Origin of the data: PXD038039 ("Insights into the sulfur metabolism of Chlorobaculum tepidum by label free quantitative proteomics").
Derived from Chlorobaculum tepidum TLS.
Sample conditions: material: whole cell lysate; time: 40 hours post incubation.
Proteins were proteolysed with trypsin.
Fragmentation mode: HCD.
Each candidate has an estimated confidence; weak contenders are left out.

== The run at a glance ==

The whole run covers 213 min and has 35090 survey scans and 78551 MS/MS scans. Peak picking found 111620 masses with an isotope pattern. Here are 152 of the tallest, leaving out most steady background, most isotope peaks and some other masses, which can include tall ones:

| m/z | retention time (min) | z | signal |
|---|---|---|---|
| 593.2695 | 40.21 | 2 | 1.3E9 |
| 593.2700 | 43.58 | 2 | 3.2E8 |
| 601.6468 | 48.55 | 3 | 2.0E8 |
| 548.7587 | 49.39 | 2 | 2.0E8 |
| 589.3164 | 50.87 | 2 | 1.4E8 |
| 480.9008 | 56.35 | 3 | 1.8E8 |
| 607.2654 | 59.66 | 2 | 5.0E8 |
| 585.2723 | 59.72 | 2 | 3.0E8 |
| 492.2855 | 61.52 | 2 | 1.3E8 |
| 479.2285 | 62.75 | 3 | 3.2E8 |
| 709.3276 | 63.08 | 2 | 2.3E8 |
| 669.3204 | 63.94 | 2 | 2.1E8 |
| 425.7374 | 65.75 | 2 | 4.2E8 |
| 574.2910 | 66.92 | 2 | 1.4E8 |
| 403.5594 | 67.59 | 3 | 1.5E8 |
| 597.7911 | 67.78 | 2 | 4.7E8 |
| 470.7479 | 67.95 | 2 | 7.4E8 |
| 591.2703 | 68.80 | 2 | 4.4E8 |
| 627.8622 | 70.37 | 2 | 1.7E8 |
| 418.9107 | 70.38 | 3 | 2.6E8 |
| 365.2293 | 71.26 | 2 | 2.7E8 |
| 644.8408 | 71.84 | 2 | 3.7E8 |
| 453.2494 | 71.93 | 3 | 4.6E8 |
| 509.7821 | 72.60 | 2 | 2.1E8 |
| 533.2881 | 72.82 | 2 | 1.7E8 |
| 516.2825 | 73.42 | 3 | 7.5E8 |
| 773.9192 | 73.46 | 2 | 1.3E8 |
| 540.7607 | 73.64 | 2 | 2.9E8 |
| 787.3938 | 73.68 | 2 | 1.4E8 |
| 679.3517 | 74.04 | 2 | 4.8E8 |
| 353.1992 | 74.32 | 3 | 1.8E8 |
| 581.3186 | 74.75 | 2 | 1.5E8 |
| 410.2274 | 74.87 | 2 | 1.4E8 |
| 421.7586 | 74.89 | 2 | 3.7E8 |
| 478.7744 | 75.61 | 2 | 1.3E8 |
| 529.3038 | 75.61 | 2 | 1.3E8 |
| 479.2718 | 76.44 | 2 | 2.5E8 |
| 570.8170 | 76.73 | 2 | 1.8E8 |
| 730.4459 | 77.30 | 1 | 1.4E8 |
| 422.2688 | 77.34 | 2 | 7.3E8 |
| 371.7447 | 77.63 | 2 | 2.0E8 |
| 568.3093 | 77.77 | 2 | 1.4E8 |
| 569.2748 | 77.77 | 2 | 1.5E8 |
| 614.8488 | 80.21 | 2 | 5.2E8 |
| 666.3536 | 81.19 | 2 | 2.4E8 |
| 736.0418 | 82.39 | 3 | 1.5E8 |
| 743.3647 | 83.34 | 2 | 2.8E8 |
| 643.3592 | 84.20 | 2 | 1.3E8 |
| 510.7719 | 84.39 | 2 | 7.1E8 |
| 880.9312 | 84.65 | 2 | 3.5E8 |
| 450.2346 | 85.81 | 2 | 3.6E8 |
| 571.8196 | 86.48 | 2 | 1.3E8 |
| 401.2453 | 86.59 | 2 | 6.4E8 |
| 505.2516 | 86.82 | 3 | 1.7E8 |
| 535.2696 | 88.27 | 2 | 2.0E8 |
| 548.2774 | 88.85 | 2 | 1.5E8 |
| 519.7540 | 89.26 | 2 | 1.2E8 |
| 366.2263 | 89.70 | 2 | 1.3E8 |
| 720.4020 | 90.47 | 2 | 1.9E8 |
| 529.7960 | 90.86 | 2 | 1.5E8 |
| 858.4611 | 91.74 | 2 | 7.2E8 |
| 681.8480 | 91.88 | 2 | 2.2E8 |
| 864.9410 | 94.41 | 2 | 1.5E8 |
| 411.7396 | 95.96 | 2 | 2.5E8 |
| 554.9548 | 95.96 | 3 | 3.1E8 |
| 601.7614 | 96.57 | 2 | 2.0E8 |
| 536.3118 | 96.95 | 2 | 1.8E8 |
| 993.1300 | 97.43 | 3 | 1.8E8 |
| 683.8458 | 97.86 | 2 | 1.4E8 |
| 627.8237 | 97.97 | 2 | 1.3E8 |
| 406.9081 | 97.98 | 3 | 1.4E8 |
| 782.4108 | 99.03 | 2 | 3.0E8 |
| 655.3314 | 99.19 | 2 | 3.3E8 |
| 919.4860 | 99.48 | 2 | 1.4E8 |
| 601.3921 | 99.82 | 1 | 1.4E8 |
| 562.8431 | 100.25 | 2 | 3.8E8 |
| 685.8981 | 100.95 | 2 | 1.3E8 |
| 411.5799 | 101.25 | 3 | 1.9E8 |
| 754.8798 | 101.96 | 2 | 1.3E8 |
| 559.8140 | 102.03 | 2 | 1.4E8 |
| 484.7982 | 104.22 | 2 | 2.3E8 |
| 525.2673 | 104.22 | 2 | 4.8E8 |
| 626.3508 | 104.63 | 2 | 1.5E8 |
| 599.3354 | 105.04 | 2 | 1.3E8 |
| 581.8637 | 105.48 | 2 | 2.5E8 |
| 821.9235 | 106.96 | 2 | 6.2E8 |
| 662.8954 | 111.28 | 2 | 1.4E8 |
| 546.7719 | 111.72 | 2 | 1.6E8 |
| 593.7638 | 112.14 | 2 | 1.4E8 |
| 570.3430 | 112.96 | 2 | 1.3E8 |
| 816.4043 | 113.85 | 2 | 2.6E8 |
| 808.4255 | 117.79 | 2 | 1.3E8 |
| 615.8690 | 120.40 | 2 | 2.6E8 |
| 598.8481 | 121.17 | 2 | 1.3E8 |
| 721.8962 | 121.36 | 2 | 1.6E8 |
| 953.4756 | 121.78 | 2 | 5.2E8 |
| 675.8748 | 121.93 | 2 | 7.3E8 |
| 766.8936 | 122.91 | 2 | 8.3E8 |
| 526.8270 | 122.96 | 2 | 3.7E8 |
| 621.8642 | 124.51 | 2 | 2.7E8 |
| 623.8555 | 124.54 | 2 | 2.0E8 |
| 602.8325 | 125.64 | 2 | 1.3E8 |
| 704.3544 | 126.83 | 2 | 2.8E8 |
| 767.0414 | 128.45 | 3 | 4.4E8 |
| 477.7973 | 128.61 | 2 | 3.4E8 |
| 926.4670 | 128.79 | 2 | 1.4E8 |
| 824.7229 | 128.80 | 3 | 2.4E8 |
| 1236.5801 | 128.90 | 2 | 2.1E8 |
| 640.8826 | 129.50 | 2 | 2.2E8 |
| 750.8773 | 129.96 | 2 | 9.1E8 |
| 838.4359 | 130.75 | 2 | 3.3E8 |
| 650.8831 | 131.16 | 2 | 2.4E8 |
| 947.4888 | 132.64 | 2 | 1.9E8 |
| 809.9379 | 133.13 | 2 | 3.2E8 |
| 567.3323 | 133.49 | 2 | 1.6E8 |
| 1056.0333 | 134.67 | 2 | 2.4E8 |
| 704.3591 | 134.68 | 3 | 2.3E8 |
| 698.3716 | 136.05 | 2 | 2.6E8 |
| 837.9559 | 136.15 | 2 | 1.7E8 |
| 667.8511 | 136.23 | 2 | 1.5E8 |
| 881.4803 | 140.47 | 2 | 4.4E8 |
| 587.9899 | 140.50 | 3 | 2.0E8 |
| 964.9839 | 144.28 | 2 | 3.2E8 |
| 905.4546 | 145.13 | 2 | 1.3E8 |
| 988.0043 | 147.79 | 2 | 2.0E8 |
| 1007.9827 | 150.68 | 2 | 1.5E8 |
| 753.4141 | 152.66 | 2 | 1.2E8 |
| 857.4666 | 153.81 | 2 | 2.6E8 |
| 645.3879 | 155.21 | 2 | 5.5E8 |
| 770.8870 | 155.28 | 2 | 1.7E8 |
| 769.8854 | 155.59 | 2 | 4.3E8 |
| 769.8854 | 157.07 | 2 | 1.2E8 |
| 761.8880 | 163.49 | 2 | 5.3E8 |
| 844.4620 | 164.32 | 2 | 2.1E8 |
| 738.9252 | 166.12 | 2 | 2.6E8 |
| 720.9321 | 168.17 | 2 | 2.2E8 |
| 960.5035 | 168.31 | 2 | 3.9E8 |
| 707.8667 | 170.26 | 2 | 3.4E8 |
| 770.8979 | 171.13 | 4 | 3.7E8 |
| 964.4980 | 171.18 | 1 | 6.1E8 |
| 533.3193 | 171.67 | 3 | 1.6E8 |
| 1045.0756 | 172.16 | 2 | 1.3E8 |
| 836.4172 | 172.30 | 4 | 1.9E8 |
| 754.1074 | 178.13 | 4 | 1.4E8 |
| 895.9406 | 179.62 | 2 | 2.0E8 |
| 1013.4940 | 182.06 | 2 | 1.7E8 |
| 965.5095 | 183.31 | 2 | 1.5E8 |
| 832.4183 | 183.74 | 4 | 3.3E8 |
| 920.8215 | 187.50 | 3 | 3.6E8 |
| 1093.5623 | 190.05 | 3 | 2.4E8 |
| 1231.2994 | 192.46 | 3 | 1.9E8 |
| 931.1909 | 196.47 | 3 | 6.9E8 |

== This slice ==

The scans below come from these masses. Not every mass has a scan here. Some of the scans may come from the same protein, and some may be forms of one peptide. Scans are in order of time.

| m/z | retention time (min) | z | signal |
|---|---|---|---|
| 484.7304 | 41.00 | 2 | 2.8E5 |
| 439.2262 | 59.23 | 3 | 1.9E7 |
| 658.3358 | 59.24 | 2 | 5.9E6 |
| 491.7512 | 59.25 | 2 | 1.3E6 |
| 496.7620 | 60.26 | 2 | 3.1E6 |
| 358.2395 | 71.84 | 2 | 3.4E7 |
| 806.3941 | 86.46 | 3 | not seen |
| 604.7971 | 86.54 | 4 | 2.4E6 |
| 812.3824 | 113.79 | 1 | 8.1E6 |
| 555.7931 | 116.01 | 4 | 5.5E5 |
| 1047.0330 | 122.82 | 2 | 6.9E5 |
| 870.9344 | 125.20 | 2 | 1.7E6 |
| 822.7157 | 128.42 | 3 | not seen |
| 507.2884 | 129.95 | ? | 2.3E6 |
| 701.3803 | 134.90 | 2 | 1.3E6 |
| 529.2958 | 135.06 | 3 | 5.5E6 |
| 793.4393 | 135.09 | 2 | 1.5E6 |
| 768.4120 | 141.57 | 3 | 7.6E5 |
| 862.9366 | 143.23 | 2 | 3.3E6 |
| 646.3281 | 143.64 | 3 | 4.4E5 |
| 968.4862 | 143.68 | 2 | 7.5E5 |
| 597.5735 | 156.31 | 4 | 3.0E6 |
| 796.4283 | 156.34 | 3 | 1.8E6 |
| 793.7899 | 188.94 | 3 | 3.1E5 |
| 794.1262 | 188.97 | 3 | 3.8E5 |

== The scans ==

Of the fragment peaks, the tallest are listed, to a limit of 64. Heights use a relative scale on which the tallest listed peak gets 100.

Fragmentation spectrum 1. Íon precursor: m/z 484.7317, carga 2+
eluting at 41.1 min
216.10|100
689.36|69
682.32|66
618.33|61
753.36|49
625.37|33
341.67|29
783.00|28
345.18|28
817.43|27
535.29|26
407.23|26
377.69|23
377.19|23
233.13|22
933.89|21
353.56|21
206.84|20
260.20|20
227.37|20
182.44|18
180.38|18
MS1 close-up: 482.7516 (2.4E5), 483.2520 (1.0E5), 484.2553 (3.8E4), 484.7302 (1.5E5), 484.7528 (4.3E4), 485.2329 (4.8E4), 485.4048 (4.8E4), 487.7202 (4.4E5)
Peptide: SGAAM(+15.99)QM(+15.99)LK (0.99)
From: Dihydrolipoamide dehydrogenase (lpd-2, Q8KB36)
Matched peaks:
  216.10 b3
  260.20 y2
  341.67 y5 2+
  345.18 y6-CH4SO 2+
  377.19 y6 2+
  407.23 y3
  535.29 y4
  618.33 y5-CH4SO
  682.32 y5
  689.36 y6-CH4SO
  753.36 y6

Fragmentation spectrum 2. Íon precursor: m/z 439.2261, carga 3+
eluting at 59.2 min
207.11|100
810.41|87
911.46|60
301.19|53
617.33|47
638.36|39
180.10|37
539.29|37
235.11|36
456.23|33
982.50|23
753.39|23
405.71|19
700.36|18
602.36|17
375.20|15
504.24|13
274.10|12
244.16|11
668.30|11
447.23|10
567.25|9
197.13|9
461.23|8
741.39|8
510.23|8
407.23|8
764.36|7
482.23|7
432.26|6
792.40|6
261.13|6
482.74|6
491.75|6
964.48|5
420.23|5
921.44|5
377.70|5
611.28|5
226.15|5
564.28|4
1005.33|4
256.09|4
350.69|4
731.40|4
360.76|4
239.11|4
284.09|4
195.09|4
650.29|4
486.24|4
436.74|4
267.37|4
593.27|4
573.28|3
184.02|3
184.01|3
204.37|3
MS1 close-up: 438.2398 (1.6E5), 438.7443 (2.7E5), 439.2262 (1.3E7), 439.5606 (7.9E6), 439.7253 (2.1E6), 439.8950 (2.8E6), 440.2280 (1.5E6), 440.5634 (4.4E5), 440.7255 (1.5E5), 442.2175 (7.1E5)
Peptide: GIYATGDVTHGPK (0.99)
From: Dihydrolipoamide dehydrogenase (lpd-2, Q8KB36)
Matched peaks:
  195.09 int HG
  207.11 int YA-CO
  226.15 y2-H2O
  235.11 int YA
  239.11 int TH
  244.16 y2
  256.09 int TGD-H2O
  274.10 int TGD
  301.19 y3
  405.71 y8 2+
  420.23 y4-H2O
  447.23 y9-H2O 2+
  456.23 y9 2+
  482.74 y10-H2O 2+
  491.75 y10 2+
  539.29 y5
  564.28 y11-H2O 2+
  573.28 y11 2+
  638.36 y6
  753.39 y7
  792.40 y8-H2O
  810.41 y8
  911.46 y9
  964.48 y10-H2O
  982.50 y10
Probable second peptide in the scan: LM(+15.99)LEAER (2+, m/z 439.23): b2 261.13, y3 375.20, y4 504.24, y5 617.33, y6 764.36

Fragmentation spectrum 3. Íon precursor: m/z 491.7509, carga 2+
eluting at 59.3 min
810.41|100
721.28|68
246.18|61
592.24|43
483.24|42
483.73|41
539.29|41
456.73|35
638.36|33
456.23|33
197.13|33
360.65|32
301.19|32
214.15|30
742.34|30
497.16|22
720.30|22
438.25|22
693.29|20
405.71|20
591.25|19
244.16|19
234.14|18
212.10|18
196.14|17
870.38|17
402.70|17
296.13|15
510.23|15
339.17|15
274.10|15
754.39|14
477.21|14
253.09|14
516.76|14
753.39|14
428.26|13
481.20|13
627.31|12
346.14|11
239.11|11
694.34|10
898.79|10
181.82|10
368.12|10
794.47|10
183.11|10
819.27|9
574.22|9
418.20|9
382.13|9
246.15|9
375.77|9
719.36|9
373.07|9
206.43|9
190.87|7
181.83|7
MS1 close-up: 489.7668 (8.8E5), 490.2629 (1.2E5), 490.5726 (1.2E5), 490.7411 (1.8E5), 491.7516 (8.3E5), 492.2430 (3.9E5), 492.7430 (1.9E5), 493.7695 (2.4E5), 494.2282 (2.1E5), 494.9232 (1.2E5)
Against scan 2, the neutral mass is about 333.17 Da lighter. The two peak together, so the shorter may have broken off the longer in the ion source. Recurring here: that scan's y2, y3, y5, y6, y7, y8, y8 2+ and y9 2+.
Peptide: ATGDVTHGPK (0.99)
From: Dihydrolipoamide dehydrogenase (lpd-2, Q8KB36)
Matched peaks:
  212.10 b3-H2O
  244.16 y2
  274.10 int TGD
  301.19 y3
  405.71 y8 2+
  438.25 y4
  456.23 y9 2+
  456.73 y9 2+ isotope
  483.24 parent-NH3 2+
  539.29 y5
  638.36 y6
  753.39 y7
  810.41 y8

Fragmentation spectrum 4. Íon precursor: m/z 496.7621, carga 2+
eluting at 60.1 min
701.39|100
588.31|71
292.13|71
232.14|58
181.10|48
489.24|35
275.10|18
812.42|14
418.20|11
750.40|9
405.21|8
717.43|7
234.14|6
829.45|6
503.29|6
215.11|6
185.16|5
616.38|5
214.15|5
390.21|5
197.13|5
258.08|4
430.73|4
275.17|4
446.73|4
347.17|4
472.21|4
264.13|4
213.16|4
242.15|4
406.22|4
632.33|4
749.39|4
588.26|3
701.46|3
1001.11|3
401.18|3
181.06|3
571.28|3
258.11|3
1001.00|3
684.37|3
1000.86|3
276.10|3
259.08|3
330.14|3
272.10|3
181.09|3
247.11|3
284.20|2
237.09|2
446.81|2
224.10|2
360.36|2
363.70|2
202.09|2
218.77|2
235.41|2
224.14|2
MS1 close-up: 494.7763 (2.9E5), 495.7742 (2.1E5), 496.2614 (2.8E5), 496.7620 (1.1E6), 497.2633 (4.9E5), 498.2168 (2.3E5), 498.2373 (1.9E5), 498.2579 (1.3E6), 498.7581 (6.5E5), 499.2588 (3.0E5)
Peptide: M(+15.99)QTILSQR (0.90)
From: Dihydrolipoamide dehydrogenase (lpd-2, Q8KB36)
Matched peaks:
  259.08 b2-NH3
  276.10 b2
  390.21 y3
  503.29 y4
  616.38 y5
  717.43 y6

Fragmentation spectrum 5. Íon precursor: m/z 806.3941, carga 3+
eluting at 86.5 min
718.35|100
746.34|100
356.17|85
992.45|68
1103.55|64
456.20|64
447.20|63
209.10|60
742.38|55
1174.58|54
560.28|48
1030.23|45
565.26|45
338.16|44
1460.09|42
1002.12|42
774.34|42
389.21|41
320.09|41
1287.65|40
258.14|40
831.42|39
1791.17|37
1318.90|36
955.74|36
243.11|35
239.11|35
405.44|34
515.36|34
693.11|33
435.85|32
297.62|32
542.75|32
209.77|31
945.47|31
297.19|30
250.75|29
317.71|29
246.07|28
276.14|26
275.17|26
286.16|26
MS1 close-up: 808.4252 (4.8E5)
Peptide: FAHTATYEAHIASANISAGNNQK via the M+1 peak (0.99)
From: Dihydrolipoamide dehydrogenase (lpd-2, Q8KB36)
Matched peaks:
  243.11 int AGN
  258.14 y2-NH3
  275.17 y2
  338.16 b3-H2O
  356.17 b3
  389.21 y3
  560.28 y5
  565.26 b10 2+
  718.35 y7
  945.47 y9
  992.45 b9
  1103.55 y11
  1174.58 y12
  1287.65 y13

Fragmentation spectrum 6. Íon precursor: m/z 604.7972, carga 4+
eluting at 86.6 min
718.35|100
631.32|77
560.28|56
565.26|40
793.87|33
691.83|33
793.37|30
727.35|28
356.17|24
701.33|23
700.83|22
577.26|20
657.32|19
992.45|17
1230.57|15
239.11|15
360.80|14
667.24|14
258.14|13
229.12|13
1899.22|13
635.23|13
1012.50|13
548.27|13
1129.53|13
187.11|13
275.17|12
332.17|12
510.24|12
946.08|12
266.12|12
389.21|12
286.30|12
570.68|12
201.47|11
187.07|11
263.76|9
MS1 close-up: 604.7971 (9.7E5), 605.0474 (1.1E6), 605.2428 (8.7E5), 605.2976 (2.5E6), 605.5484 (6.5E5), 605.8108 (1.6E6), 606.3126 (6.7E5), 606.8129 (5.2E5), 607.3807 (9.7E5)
Peptide: FAHTATYEAHIASANISAGNNQK (0.99)
From: Dihydrolipoamide dehydrogenase (lpd-2, Q8KB36)
Matched peaks:
  239.11 int HT
  258.14 y2-NH3
  275.17 y2
  356.17 b3
  389.21 y3
  510.24 b5-H2O
  560.28 y5
  565.26 b10 2+
  631.32 y6
  657.32 b12 2+
  691.83 b13-H2O 2+
  700.83 b13 2+
  701.33 b13 2+ isotope
  718.35 y7
  727.35 b14-H2O 2+
  793.37 b15 2+
  793.87 b15 2+ isotope
  992.45 b9

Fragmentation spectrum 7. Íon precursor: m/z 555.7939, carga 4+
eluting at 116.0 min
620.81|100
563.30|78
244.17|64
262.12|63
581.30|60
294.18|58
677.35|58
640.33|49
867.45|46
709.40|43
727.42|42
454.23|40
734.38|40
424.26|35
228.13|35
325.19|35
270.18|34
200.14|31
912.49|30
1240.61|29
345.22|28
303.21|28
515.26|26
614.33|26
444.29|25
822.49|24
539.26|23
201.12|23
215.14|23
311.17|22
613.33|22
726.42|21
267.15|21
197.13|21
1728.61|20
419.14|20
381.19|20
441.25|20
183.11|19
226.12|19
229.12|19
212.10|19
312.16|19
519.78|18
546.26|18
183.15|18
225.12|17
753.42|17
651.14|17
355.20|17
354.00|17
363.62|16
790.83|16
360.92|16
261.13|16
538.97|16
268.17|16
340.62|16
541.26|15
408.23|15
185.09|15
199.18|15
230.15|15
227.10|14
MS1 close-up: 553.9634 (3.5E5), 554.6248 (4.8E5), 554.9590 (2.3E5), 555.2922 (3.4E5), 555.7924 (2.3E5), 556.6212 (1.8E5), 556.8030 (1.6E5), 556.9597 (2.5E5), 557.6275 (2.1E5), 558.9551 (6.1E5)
Peptide: VPNIESLNLDSTDIKYDRK (0.98)
From: Dihydrolipoamide dehydrogenase (lpd-2, Q8KB36)
Matched peaks:
  197.13 b2
  303.21 y2
  311.17 b3
  325.19 int PNI
  355.20 y5 2+
  419.14 int DSTD
  424.26 b4
  454.23 int PNIE
  519.78 y8 2+
  541.26 int PNIES
  563.30 y9 2+
  581.30 y4
  620.81 y10 2+
  640.33 b6
  677.35 y11 2+
  709.40 y5
  734.38 y12 2+
  753.42 b7
  822.49 y6
  867.45 b8
  1240.61 y10

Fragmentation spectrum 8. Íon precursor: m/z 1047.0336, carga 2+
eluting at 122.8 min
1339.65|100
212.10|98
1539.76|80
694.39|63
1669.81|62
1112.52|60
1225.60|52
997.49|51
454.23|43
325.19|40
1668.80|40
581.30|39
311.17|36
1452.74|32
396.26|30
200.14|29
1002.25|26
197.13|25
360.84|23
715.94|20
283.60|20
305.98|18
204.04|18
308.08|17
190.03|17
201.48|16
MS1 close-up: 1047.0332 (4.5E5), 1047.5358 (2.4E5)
Peptide: VPNIESLNLDSTDIKYDR via the M+1 peak (0.99)
From: Dihydrolipoamide dehydrogenase (lpd-2, Q8KB36)
Matched peaks:
  197.13 b2
  212.10 int PN
  311.17 b3
  325.19 int PNI
  454.23 int PNIE
  581.30 y4
  694.39 y5
  997.49 y8
  1112.52 y9
  1225.60 y10
  1339.65 y11
  1452.74 y12
  1539.76 y13
  1668.80 y14

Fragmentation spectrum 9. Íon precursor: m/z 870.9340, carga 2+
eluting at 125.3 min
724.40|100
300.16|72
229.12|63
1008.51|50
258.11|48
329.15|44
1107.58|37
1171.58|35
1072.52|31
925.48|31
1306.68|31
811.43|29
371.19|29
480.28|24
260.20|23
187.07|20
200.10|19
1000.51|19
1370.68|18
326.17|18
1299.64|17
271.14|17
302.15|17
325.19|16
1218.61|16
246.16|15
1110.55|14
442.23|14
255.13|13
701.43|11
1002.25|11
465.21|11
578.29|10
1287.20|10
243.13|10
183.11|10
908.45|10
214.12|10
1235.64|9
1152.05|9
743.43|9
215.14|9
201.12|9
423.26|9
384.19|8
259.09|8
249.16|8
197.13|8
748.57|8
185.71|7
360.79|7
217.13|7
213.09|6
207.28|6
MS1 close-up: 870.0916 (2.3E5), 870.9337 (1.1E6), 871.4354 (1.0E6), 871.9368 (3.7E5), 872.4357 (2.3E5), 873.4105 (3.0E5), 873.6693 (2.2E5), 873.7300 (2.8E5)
Peptide: IDAAAQVM(+15.99)NSPFGYLK (0.99)
From: Dihydrolipoamide dehydrogenase (lpd-2, Q8KB36)
Matched peaks:
  187.07 int DA
  200.10 int AQ
  201.12 a2
  214.12 int AAA
  229.12 b2
  258.11 int DAA
  260.20 y2
  271.14 int AAQ
  300.16 b3
  302.15 int PFG
  329.15 int DAAA
  371.19 b4
  423.26 y3
  442.23 b5
  465.21 int PFGY
  480.28 y4
  724.40 y6
  811.43 y7
  908.45 y8-NH3
  925.48 y8
  1008.51 y9-CH4SO
  1072.52 y9
  1107.58 y10-CH4SO
  1171.58 y10
  1235.64 y11-CH4SO
  1299.64 y11
  1306.68 y12-CH4SO
  1370.68 y12

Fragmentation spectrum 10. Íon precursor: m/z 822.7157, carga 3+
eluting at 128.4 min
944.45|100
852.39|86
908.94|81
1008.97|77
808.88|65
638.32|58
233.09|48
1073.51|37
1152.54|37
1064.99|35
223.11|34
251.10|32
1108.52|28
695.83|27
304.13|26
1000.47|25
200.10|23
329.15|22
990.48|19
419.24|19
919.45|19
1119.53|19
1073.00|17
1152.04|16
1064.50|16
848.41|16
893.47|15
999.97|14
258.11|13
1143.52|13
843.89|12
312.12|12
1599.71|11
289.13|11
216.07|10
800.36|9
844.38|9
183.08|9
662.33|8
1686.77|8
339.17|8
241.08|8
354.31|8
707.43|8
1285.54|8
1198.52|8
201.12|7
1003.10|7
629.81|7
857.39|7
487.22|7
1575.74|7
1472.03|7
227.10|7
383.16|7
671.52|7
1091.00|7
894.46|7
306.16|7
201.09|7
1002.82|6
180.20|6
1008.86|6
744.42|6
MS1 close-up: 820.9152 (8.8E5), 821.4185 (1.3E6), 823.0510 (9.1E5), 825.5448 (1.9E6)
Peptide: YSAQEALSPEDREAAWNEIMR (0.99)
From: Dihydrolipoamide dehydrogenase (lpd-2, Q8KB36)
Matched peaks:
  183.08 int EA-H2O
  200.10 int AQ
  201.09 int EA
  201.12 int LS
  223.11 a2
  227.10 int PE
  233.09 b2-H2O
  251.10 b2
  258.11 int QE
  289.13 y2-NH3
  304.13 b3-H2O
  306.16 y2
  329.15 int AQE
  419.24 y3
  629.81 y10-NH3 2+
  638.32 y10 2+
  662.33 y5
  695.83 y11 2+
  800.36 y13-NH3 2+
  808.88 y13 2+
  848.41 y6
  852.39 y14 2+
  908.94 y15 2+
  919.45 y7
  944.45 y16 2+
  990.48 y8
  999.97 y17-H2O 2+
  1000.47 y17-NH3 2+
  1008.97 y17 2+
  1064.50 y18-NH3 2+
  1064.99 y18-NH3 2+ isotope
  1073.00 y18 2+
  1073.51 y18 2+ isotope
  1108.52 y19 2+
  1119.53 y9
  1143.52 y20-NH3 2+
  1152.04 y20 2+
  1152.54 y20 2+ isotope
  1599.71 y13-NH3
  1686.77 y14-NH3

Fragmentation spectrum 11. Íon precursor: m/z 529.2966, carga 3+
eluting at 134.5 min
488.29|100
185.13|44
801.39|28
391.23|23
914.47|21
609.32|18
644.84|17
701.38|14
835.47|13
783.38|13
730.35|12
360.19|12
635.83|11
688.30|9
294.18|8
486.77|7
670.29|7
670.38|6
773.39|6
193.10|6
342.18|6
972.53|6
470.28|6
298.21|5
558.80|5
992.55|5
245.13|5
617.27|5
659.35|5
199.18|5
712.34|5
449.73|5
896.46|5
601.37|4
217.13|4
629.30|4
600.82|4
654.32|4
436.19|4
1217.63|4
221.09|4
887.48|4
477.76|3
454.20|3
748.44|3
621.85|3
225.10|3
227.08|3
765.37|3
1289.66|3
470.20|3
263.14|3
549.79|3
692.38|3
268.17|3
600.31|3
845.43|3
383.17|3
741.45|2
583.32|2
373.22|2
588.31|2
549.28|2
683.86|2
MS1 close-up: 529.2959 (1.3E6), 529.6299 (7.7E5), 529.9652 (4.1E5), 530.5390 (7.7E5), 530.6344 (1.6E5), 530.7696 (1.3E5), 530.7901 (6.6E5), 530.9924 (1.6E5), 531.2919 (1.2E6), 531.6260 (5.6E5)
Peptide: AIIATGSHSFIPPFK (0.99)
From: Dihydrolipoamide dehydrogenase (lpd-2, Q8KB36)
Matched peaks:
  185.13 b2
  217.13 int PF-CO
  225.10 int SH
  245.13 int PF
  294.18 y2
  298.21 b3
  342.18 int PPF
  373.22 y3-H2O
  383.17 int TGSH
  391.23 y3
  470.28 y4-H2O
  477.76 y8-H2O 2+
  486.77 y8 2+
  488.29 y4
  549.79 y10-H2O 2+
  558.80 y10 2+
  600.31 y11-H2O 2+
  601.37 y5
  609.32 y11 2+
  635.83 y12-H2O 2+
  644.84 y12 2+
  692.38 y13-H2O 2+
  701.38 y13 2+
  748.44 y6
  835.47 y7
  972.53 y8
  1217.63 y11

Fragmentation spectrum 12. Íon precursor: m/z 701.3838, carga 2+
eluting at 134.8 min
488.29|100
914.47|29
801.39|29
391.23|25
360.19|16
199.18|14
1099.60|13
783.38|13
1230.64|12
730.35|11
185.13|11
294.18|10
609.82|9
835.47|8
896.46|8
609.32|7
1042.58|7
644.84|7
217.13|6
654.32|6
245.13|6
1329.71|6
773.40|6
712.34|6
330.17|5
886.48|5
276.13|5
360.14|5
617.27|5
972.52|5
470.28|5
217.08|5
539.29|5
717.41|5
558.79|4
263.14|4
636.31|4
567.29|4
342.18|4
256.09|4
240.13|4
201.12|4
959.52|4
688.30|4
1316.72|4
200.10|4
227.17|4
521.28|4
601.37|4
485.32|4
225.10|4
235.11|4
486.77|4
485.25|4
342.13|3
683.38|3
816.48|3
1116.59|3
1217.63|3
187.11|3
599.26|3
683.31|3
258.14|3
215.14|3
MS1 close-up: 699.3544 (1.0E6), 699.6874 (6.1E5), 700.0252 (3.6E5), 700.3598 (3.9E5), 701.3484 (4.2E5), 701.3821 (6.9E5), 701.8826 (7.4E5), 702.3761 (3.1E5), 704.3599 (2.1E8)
Compared with scan 11, the neutral mass is about 184.11 Da lighter. Recurring here: scan 11's y5, y7, y8, y8 2+, y10 2+, y11, y11 2+ and y12 2+.
Peptide: IATGSHSFIPPFK (0.90)
From: Dihydrolipoamide dehydrogenase (lpd-2, Q8KB36)
Matched peaks:
  185.13 b2
  217.13 int PF-CO
  225.10 int SH
  235.11 int SF
  245.13 int PF
  294.18 y2
  342.18 int PPF
  391.23 y3
  470.28 y4-H2O
  485.25 int HSFI
  486.77 y8 2+
  488.29 y4
  521.28 y9-H2O 2+
  539.29 a6
  558.79 y10 2+
  567.29 b6
  601.37 y5
  609.32 y11 2+
  609.82 y11 2+ isotope
  636.31 b7-H2O
  644.84 y12 2+
  654.32 b7
  773.40 a8
  783.38 b8-H2O
  801.39 b8
  835.47 y7
  886.48 a9
  896.46 b9-H2O
  914.47 b9
  972.52 y8
  1116.59 y10
  1217.63 y11

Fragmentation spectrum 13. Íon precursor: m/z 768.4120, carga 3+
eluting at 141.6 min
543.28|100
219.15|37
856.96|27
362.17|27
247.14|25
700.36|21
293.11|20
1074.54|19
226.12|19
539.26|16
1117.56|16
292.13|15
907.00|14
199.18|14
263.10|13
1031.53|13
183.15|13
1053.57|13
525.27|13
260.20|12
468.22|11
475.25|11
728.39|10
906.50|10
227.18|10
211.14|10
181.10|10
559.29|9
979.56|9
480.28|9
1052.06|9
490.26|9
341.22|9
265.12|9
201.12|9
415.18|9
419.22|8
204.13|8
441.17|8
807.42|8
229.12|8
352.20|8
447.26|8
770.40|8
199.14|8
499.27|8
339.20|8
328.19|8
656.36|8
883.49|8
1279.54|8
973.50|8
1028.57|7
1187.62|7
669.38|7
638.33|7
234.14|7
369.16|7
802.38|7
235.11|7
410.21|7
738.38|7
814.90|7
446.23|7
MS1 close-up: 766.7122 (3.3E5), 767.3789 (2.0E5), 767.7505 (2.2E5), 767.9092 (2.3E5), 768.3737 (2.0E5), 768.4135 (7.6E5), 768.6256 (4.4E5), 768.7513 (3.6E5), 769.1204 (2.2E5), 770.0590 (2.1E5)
Peptide: FDVIIIGGGPGGTPAAM(+15.99)QLASQGK via the M+2 peak (0.80)
From: Dihydrolipoamide dehydrogenase (lpd-2, Q8KB36), if the peptide is right
Matched peaks:
  204.13 y2
  235.11 a2
  263.10 b2
  362.17 b3
  419.22 y4
  447.26 a4
  475.25 b4
  490.26 y5
  559.29 y11 2+
  638.33 y13 2+
  1053.57 y11-CH4SO
  1117.56 y11

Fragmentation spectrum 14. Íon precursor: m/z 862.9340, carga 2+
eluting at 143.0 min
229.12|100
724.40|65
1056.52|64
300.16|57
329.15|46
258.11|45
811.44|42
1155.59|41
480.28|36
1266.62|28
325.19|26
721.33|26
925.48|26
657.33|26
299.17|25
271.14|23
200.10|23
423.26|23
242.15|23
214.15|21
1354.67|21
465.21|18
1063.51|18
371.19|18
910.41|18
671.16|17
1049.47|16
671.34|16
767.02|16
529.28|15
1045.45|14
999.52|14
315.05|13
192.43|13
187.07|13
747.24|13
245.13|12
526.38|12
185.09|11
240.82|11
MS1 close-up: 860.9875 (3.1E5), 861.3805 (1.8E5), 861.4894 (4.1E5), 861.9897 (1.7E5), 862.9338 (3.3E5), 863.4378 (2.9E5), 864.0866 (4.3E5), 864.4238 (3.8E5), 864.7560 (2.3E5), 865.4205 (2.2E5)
Relative to scan 9, the neutral mass is about 16.00 Da lighter. The peaks in common include scan 9's b2, b3, b4, y3, y4, y6, y7 and y8. Shifted by that mass: scan 9's y9 to 1056.52, y10 to 1155.59, y12 to 1354.67.
Peptide: IDAAAQVMNSPFGYLK (0.99)
From: Dihydrolipoamide dehydrogenase (lpd-2, Q8KB36)
Matched peaks:
  185.09 int SP
  187.07 int DA
  200.10 int AQ
  229.12 b2
  245.13 int PF
  258.11 int DAA
  271.14 int AAQ
  299.17 int AQV
  300.16 b3
  329.15 int DAAA
  371.19 b4
  423.26 y3
  465.21 int PFGY
  480.28 y4
  724.40 y6
  811.44 y7
  925.48 y8
  1056.52 y9
  1155.59 y10
  1266.62 y11-NH3
  1354.67 y12

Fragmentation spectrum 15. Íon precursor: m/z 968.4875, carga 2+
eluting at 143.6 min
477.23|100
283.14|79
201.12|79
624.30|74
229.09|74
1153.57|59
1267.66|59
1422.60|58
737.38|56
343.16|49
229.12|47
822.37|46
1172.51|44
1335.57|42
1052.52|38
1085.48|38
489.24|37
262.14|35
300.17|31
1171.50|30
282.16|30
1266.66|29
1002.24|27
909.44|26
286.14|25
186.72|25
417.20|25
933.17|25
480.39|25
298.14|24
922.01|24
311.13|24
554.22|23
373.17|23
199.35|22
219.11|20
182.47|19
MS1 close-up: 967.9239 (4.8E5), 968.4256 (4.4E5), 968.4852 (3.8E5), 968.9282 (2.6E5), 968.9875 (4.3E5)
Peptide: GNGVQDVLTSEVLFSQDK (0.90)
From: Dihydrolipoamide dehydrogenase (lpd-2, Q8KB36)
Matched peaks:
  229.09 b3
  262.14 y2
  311.13 b4-NH3
  343.16 int VQD
  373.17 y3-NH3
  417.20 int TSEV
  477.23 y4
  554.22 b6-NH3
  624.30 y5
  737.38 y6
  1052.52 y9
  1153.57 y10
  1266.66 y11

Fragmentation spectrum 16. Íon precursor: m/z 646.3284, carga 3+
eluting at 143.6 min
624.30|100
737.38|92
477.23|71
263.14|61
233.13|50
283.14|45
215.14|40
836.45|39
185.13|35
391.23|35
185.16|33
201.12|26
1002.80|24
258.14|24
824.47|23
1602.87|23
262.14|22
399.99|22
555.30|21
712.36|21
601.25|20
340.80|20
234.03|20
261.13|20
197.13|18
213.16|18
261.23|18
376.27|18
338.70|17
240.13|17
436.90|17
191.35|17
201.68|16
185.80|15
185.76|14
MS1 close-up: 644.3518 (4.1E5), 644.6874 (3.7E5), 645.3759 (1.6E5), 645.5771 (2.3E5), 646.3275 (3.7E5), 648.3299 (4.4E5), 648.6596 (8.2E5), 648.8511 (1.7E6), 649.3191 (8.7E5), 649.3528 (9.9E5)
Peptide: GNGVQDVLTSEVLFSQDK via the M+1 peak (0.90)
From: Dihydrolipoamide dehydrogenase (lpd-2, Q8KB36)
Matched peaks:
  262.14 y2
  477.23 y4
  624.30 y5
  737.38 y6
  836.45 y7

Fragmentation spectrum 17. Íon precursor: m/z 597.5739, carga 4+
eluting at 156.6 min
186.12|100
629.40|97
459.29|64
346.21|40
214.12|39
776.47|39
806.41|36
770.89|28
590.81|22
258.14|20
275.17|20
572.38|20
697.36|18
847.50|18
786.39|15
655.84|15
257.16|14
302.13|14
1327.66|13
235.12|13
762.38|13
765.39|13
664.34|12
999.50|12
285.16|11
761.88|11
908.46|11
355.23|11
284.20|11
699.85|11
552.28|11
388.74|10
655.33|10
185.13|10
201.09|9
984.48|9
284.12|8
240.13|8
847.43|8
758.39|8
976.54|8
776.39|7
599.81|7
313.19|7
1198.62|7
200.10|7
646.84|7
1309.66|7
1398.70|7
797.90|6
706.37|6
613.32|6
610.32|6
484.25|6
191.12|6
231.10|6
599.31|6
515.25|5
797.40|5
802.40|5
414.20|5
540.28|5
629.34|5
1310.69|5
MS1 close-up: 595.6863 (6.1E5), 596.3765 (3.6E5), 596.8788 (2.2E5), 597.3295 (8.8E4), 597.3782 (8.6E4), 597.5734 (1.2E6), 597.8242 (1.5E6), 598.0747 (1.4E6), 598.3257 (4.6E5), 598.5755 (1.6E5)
Peptide: NVAETIHPHPTLTEAFGILAQK (0.99)
From: Dihydrolipoamide dehydrogenase (lpd-2, Q8KB36)
Matched peaks:
  185.13 int LA
  186.12 a2
  200.10 int AQ
  201.09 int AE
  214.12 b2
  231.10 int ET
  235.12 int HP
  257.16 a3
  258.14 y2-NH3
  275.17 y2
  284.12 int AET-H2O
  284.20 int GIL
  285.16 b3
  302.13 int AET
  313.19 int LAQ
  346.21 y3
  355.23 int GILA
  388.74 y7 2+
  414.20 b4
  459.29 y4
  515.25 b5
  572.38 y5
  599.31 b11 2+
  599.81 b11 2+ isotope
  610.32 b6-H2O
  613.32 int PTLTEA
  629.40 y6
  646.84 b12-H2O 2+
  655.84 b12 2+
  697.36 b13-H2O 2+
  706.37 b13 2+
  761.88 b14-H2O 2+
  762.38 b14-NH3 2+
  765.39 b7
  770.89 b14 2+
  776.47 y7
  797.40 b15-H2O 2+
  797.90 b15-NH3 2+
  806.41 b15 2+
  847.50 y8
  908.46 b17 2+
  976.54 y9
  999.50 b9
  1310.69 b12

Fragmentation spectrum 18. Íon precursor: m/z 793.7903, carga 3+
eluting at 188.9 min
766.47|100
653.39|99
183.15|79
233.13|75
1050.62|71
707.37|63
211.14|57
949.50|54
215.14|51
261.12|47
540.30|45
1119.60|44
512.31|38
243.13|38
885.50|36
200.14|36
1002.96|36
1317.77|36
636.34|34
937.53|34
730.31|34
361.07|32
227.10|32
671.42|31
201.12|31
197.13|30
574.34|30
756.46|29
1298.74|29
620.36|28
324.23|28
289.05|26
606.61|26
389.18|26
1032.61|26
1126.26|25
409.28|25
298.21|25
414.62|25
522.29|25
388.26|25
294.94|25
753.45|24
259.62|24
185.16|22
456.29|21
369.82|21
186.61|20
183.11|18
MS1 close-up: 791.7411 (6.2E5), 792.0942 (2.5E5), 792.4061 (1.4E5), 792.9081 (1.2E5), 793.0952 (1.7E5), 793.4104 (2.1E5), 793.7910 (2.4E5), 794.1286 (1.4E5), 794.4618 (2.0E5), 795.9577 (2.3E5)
Peptide: LPESLLIIGGGPIGIELAQM(+15.99)LTK (0.90)
From: Dihydrolipoamide dehydrogenase (lpd-2, Q8KB36)
Matched peaks:
  183.15 a2
  211.14 b2
  389.18 int QM(+15.99)L
  512.31 a5
  522.29 b5-H2O
  540.30 b5
  636.34 y5
  653.39 b6
  707.37 y6
  756.46 y7-CH4SO
  766.47 b7
  885.50 y8-CH4SO
  949.50 y8
  1032.61 b11-H2O
  1050.62 b11
  1119.60 y10
  1317.77 b14

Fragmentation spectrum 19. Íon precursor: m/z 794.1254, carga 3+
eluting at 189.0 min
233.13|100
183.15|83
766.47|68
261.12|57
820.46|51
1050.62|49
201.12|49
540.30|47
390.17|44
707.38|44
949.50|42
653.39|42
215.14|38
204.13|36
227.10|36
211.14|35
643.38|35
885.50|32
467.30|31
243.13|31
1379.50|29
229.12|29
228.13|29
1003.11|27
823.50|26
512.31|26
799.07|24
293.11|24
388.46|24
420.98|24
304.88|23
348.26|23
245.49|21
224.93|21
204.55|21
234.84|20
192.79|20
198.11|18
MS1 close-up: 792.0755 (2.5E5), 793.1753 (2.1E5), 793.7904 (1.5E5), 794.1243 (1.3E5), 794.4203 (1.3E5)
Peptide: LPESLLIIGGGPIGIELAQM(+15.99)LTK via the M+1 peak (0.90)
From: Dihydrolipoamide dehydrogenase (lpd-2, Q8KB36)
Matched peaks:
  183.15 a2
  211.14 b2
  228.13 int IGG
  512.31 a5
  540.30 b5
  643.38 y6-CH4SO
  653.39 b6
  707.38 y6
  766.47 b7
  820.46 y7
  885.50 y8-CH4SO
  949.50 y8
  1050.62 b11

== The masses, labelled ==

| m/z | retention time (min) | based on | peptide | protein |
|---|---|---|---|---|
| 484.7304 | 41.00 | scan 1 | SGAAM(+15.99)QM(+15.99)LK | lpd-2 |
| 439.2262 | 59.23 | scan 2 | GIYATGDVTHGPK | lpd-2 |
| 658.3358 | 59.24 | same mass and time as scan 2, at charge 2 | GIYATGDVTHGPK | lpd-2 |
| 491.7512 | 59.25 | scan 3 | ATGDVTHGPK | lpd-2 |
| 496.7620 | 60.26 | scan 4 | M(+15.99)QTILSQR | lpd-2 |
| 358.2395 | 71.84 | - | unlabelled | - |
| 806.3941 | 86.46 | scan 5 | FAHTATYEAHIASANISAGNNQK via the M+1 peak | lpd-2 |
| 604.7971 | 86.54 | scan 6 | FAHTATYEAHIASANISAGNNQK | lpd-2 |
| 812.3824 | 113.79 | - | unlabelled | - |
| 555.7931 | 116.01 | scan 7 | VPNIESLNLDSTDIKYDRK | lpd-2 |
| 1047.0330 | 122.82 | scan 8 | VPNIESLNLDSTDIKYDR via the M+1 peak | lpd-2 |
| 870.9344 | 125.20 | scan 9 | IDAAAQVM(+15.99)NSPFGYLK | lpd-2 |
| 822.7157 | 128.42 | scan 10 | YSAQEALSPEDREAAWNEIMR | lpd-2 |
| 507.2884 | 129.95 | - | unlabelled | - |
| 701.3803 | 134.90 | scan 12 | IATGSHSFIPPFK | lpd-2 |
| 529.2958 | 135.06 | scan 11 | AIIATGSHSFIPPFK | lpd-2 |
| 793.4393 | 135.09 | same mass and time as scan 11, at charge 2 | AIIATGSHSFIPPFK | lpd-2 |
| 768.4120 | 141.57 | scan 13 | FDVIIIGGGPGGTPAAM(+15.99)QLASQGK via the M+2 peak (uncertain) | lpd-2, if the peptide is right |
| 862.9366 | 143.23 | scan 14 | IDAAAQVMNSPFGYLK | lpd-2 |
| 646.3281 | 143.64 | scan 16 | GNGVQDVLTSEVLFSQDK via the M+1 peak | lpd-2 |
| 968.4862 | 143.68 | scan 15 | GNGVQDVLTSEVLFSQDK | lpd-2 |
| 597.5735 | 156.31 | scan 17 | NVAETIHPHPTLTEAFGILAQK | lpd-2 |
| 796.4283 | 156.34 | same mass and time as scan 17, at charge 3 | NVAETIHPHPTLTEAFGILAQK | lpd-2 |
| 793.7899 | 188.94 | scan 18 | LPESLLIIGGGPIGIELAQM(+15.99)LTK | lpd-2 |
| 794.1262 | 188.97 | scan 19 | LPESLLIIGGGPIGIELAQM(+15.99)LTK via the M+1 peak | lpd-2 |

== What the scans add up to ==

- Scans 1, 2, 3, 4, 5, 6, 7, 8, 9, 10, 11, 12, 14, 15, 16, 17, 18 and 19: 14 peptides of Dihydrolipoamide dehydrogenase (lpd-2, Q8KB36). These scans cover residues 67-87, 89-105, 143-198, 278-296, 310-345, 387-402 and 441-462 of its 467 residues. Scan 13 may belong here too.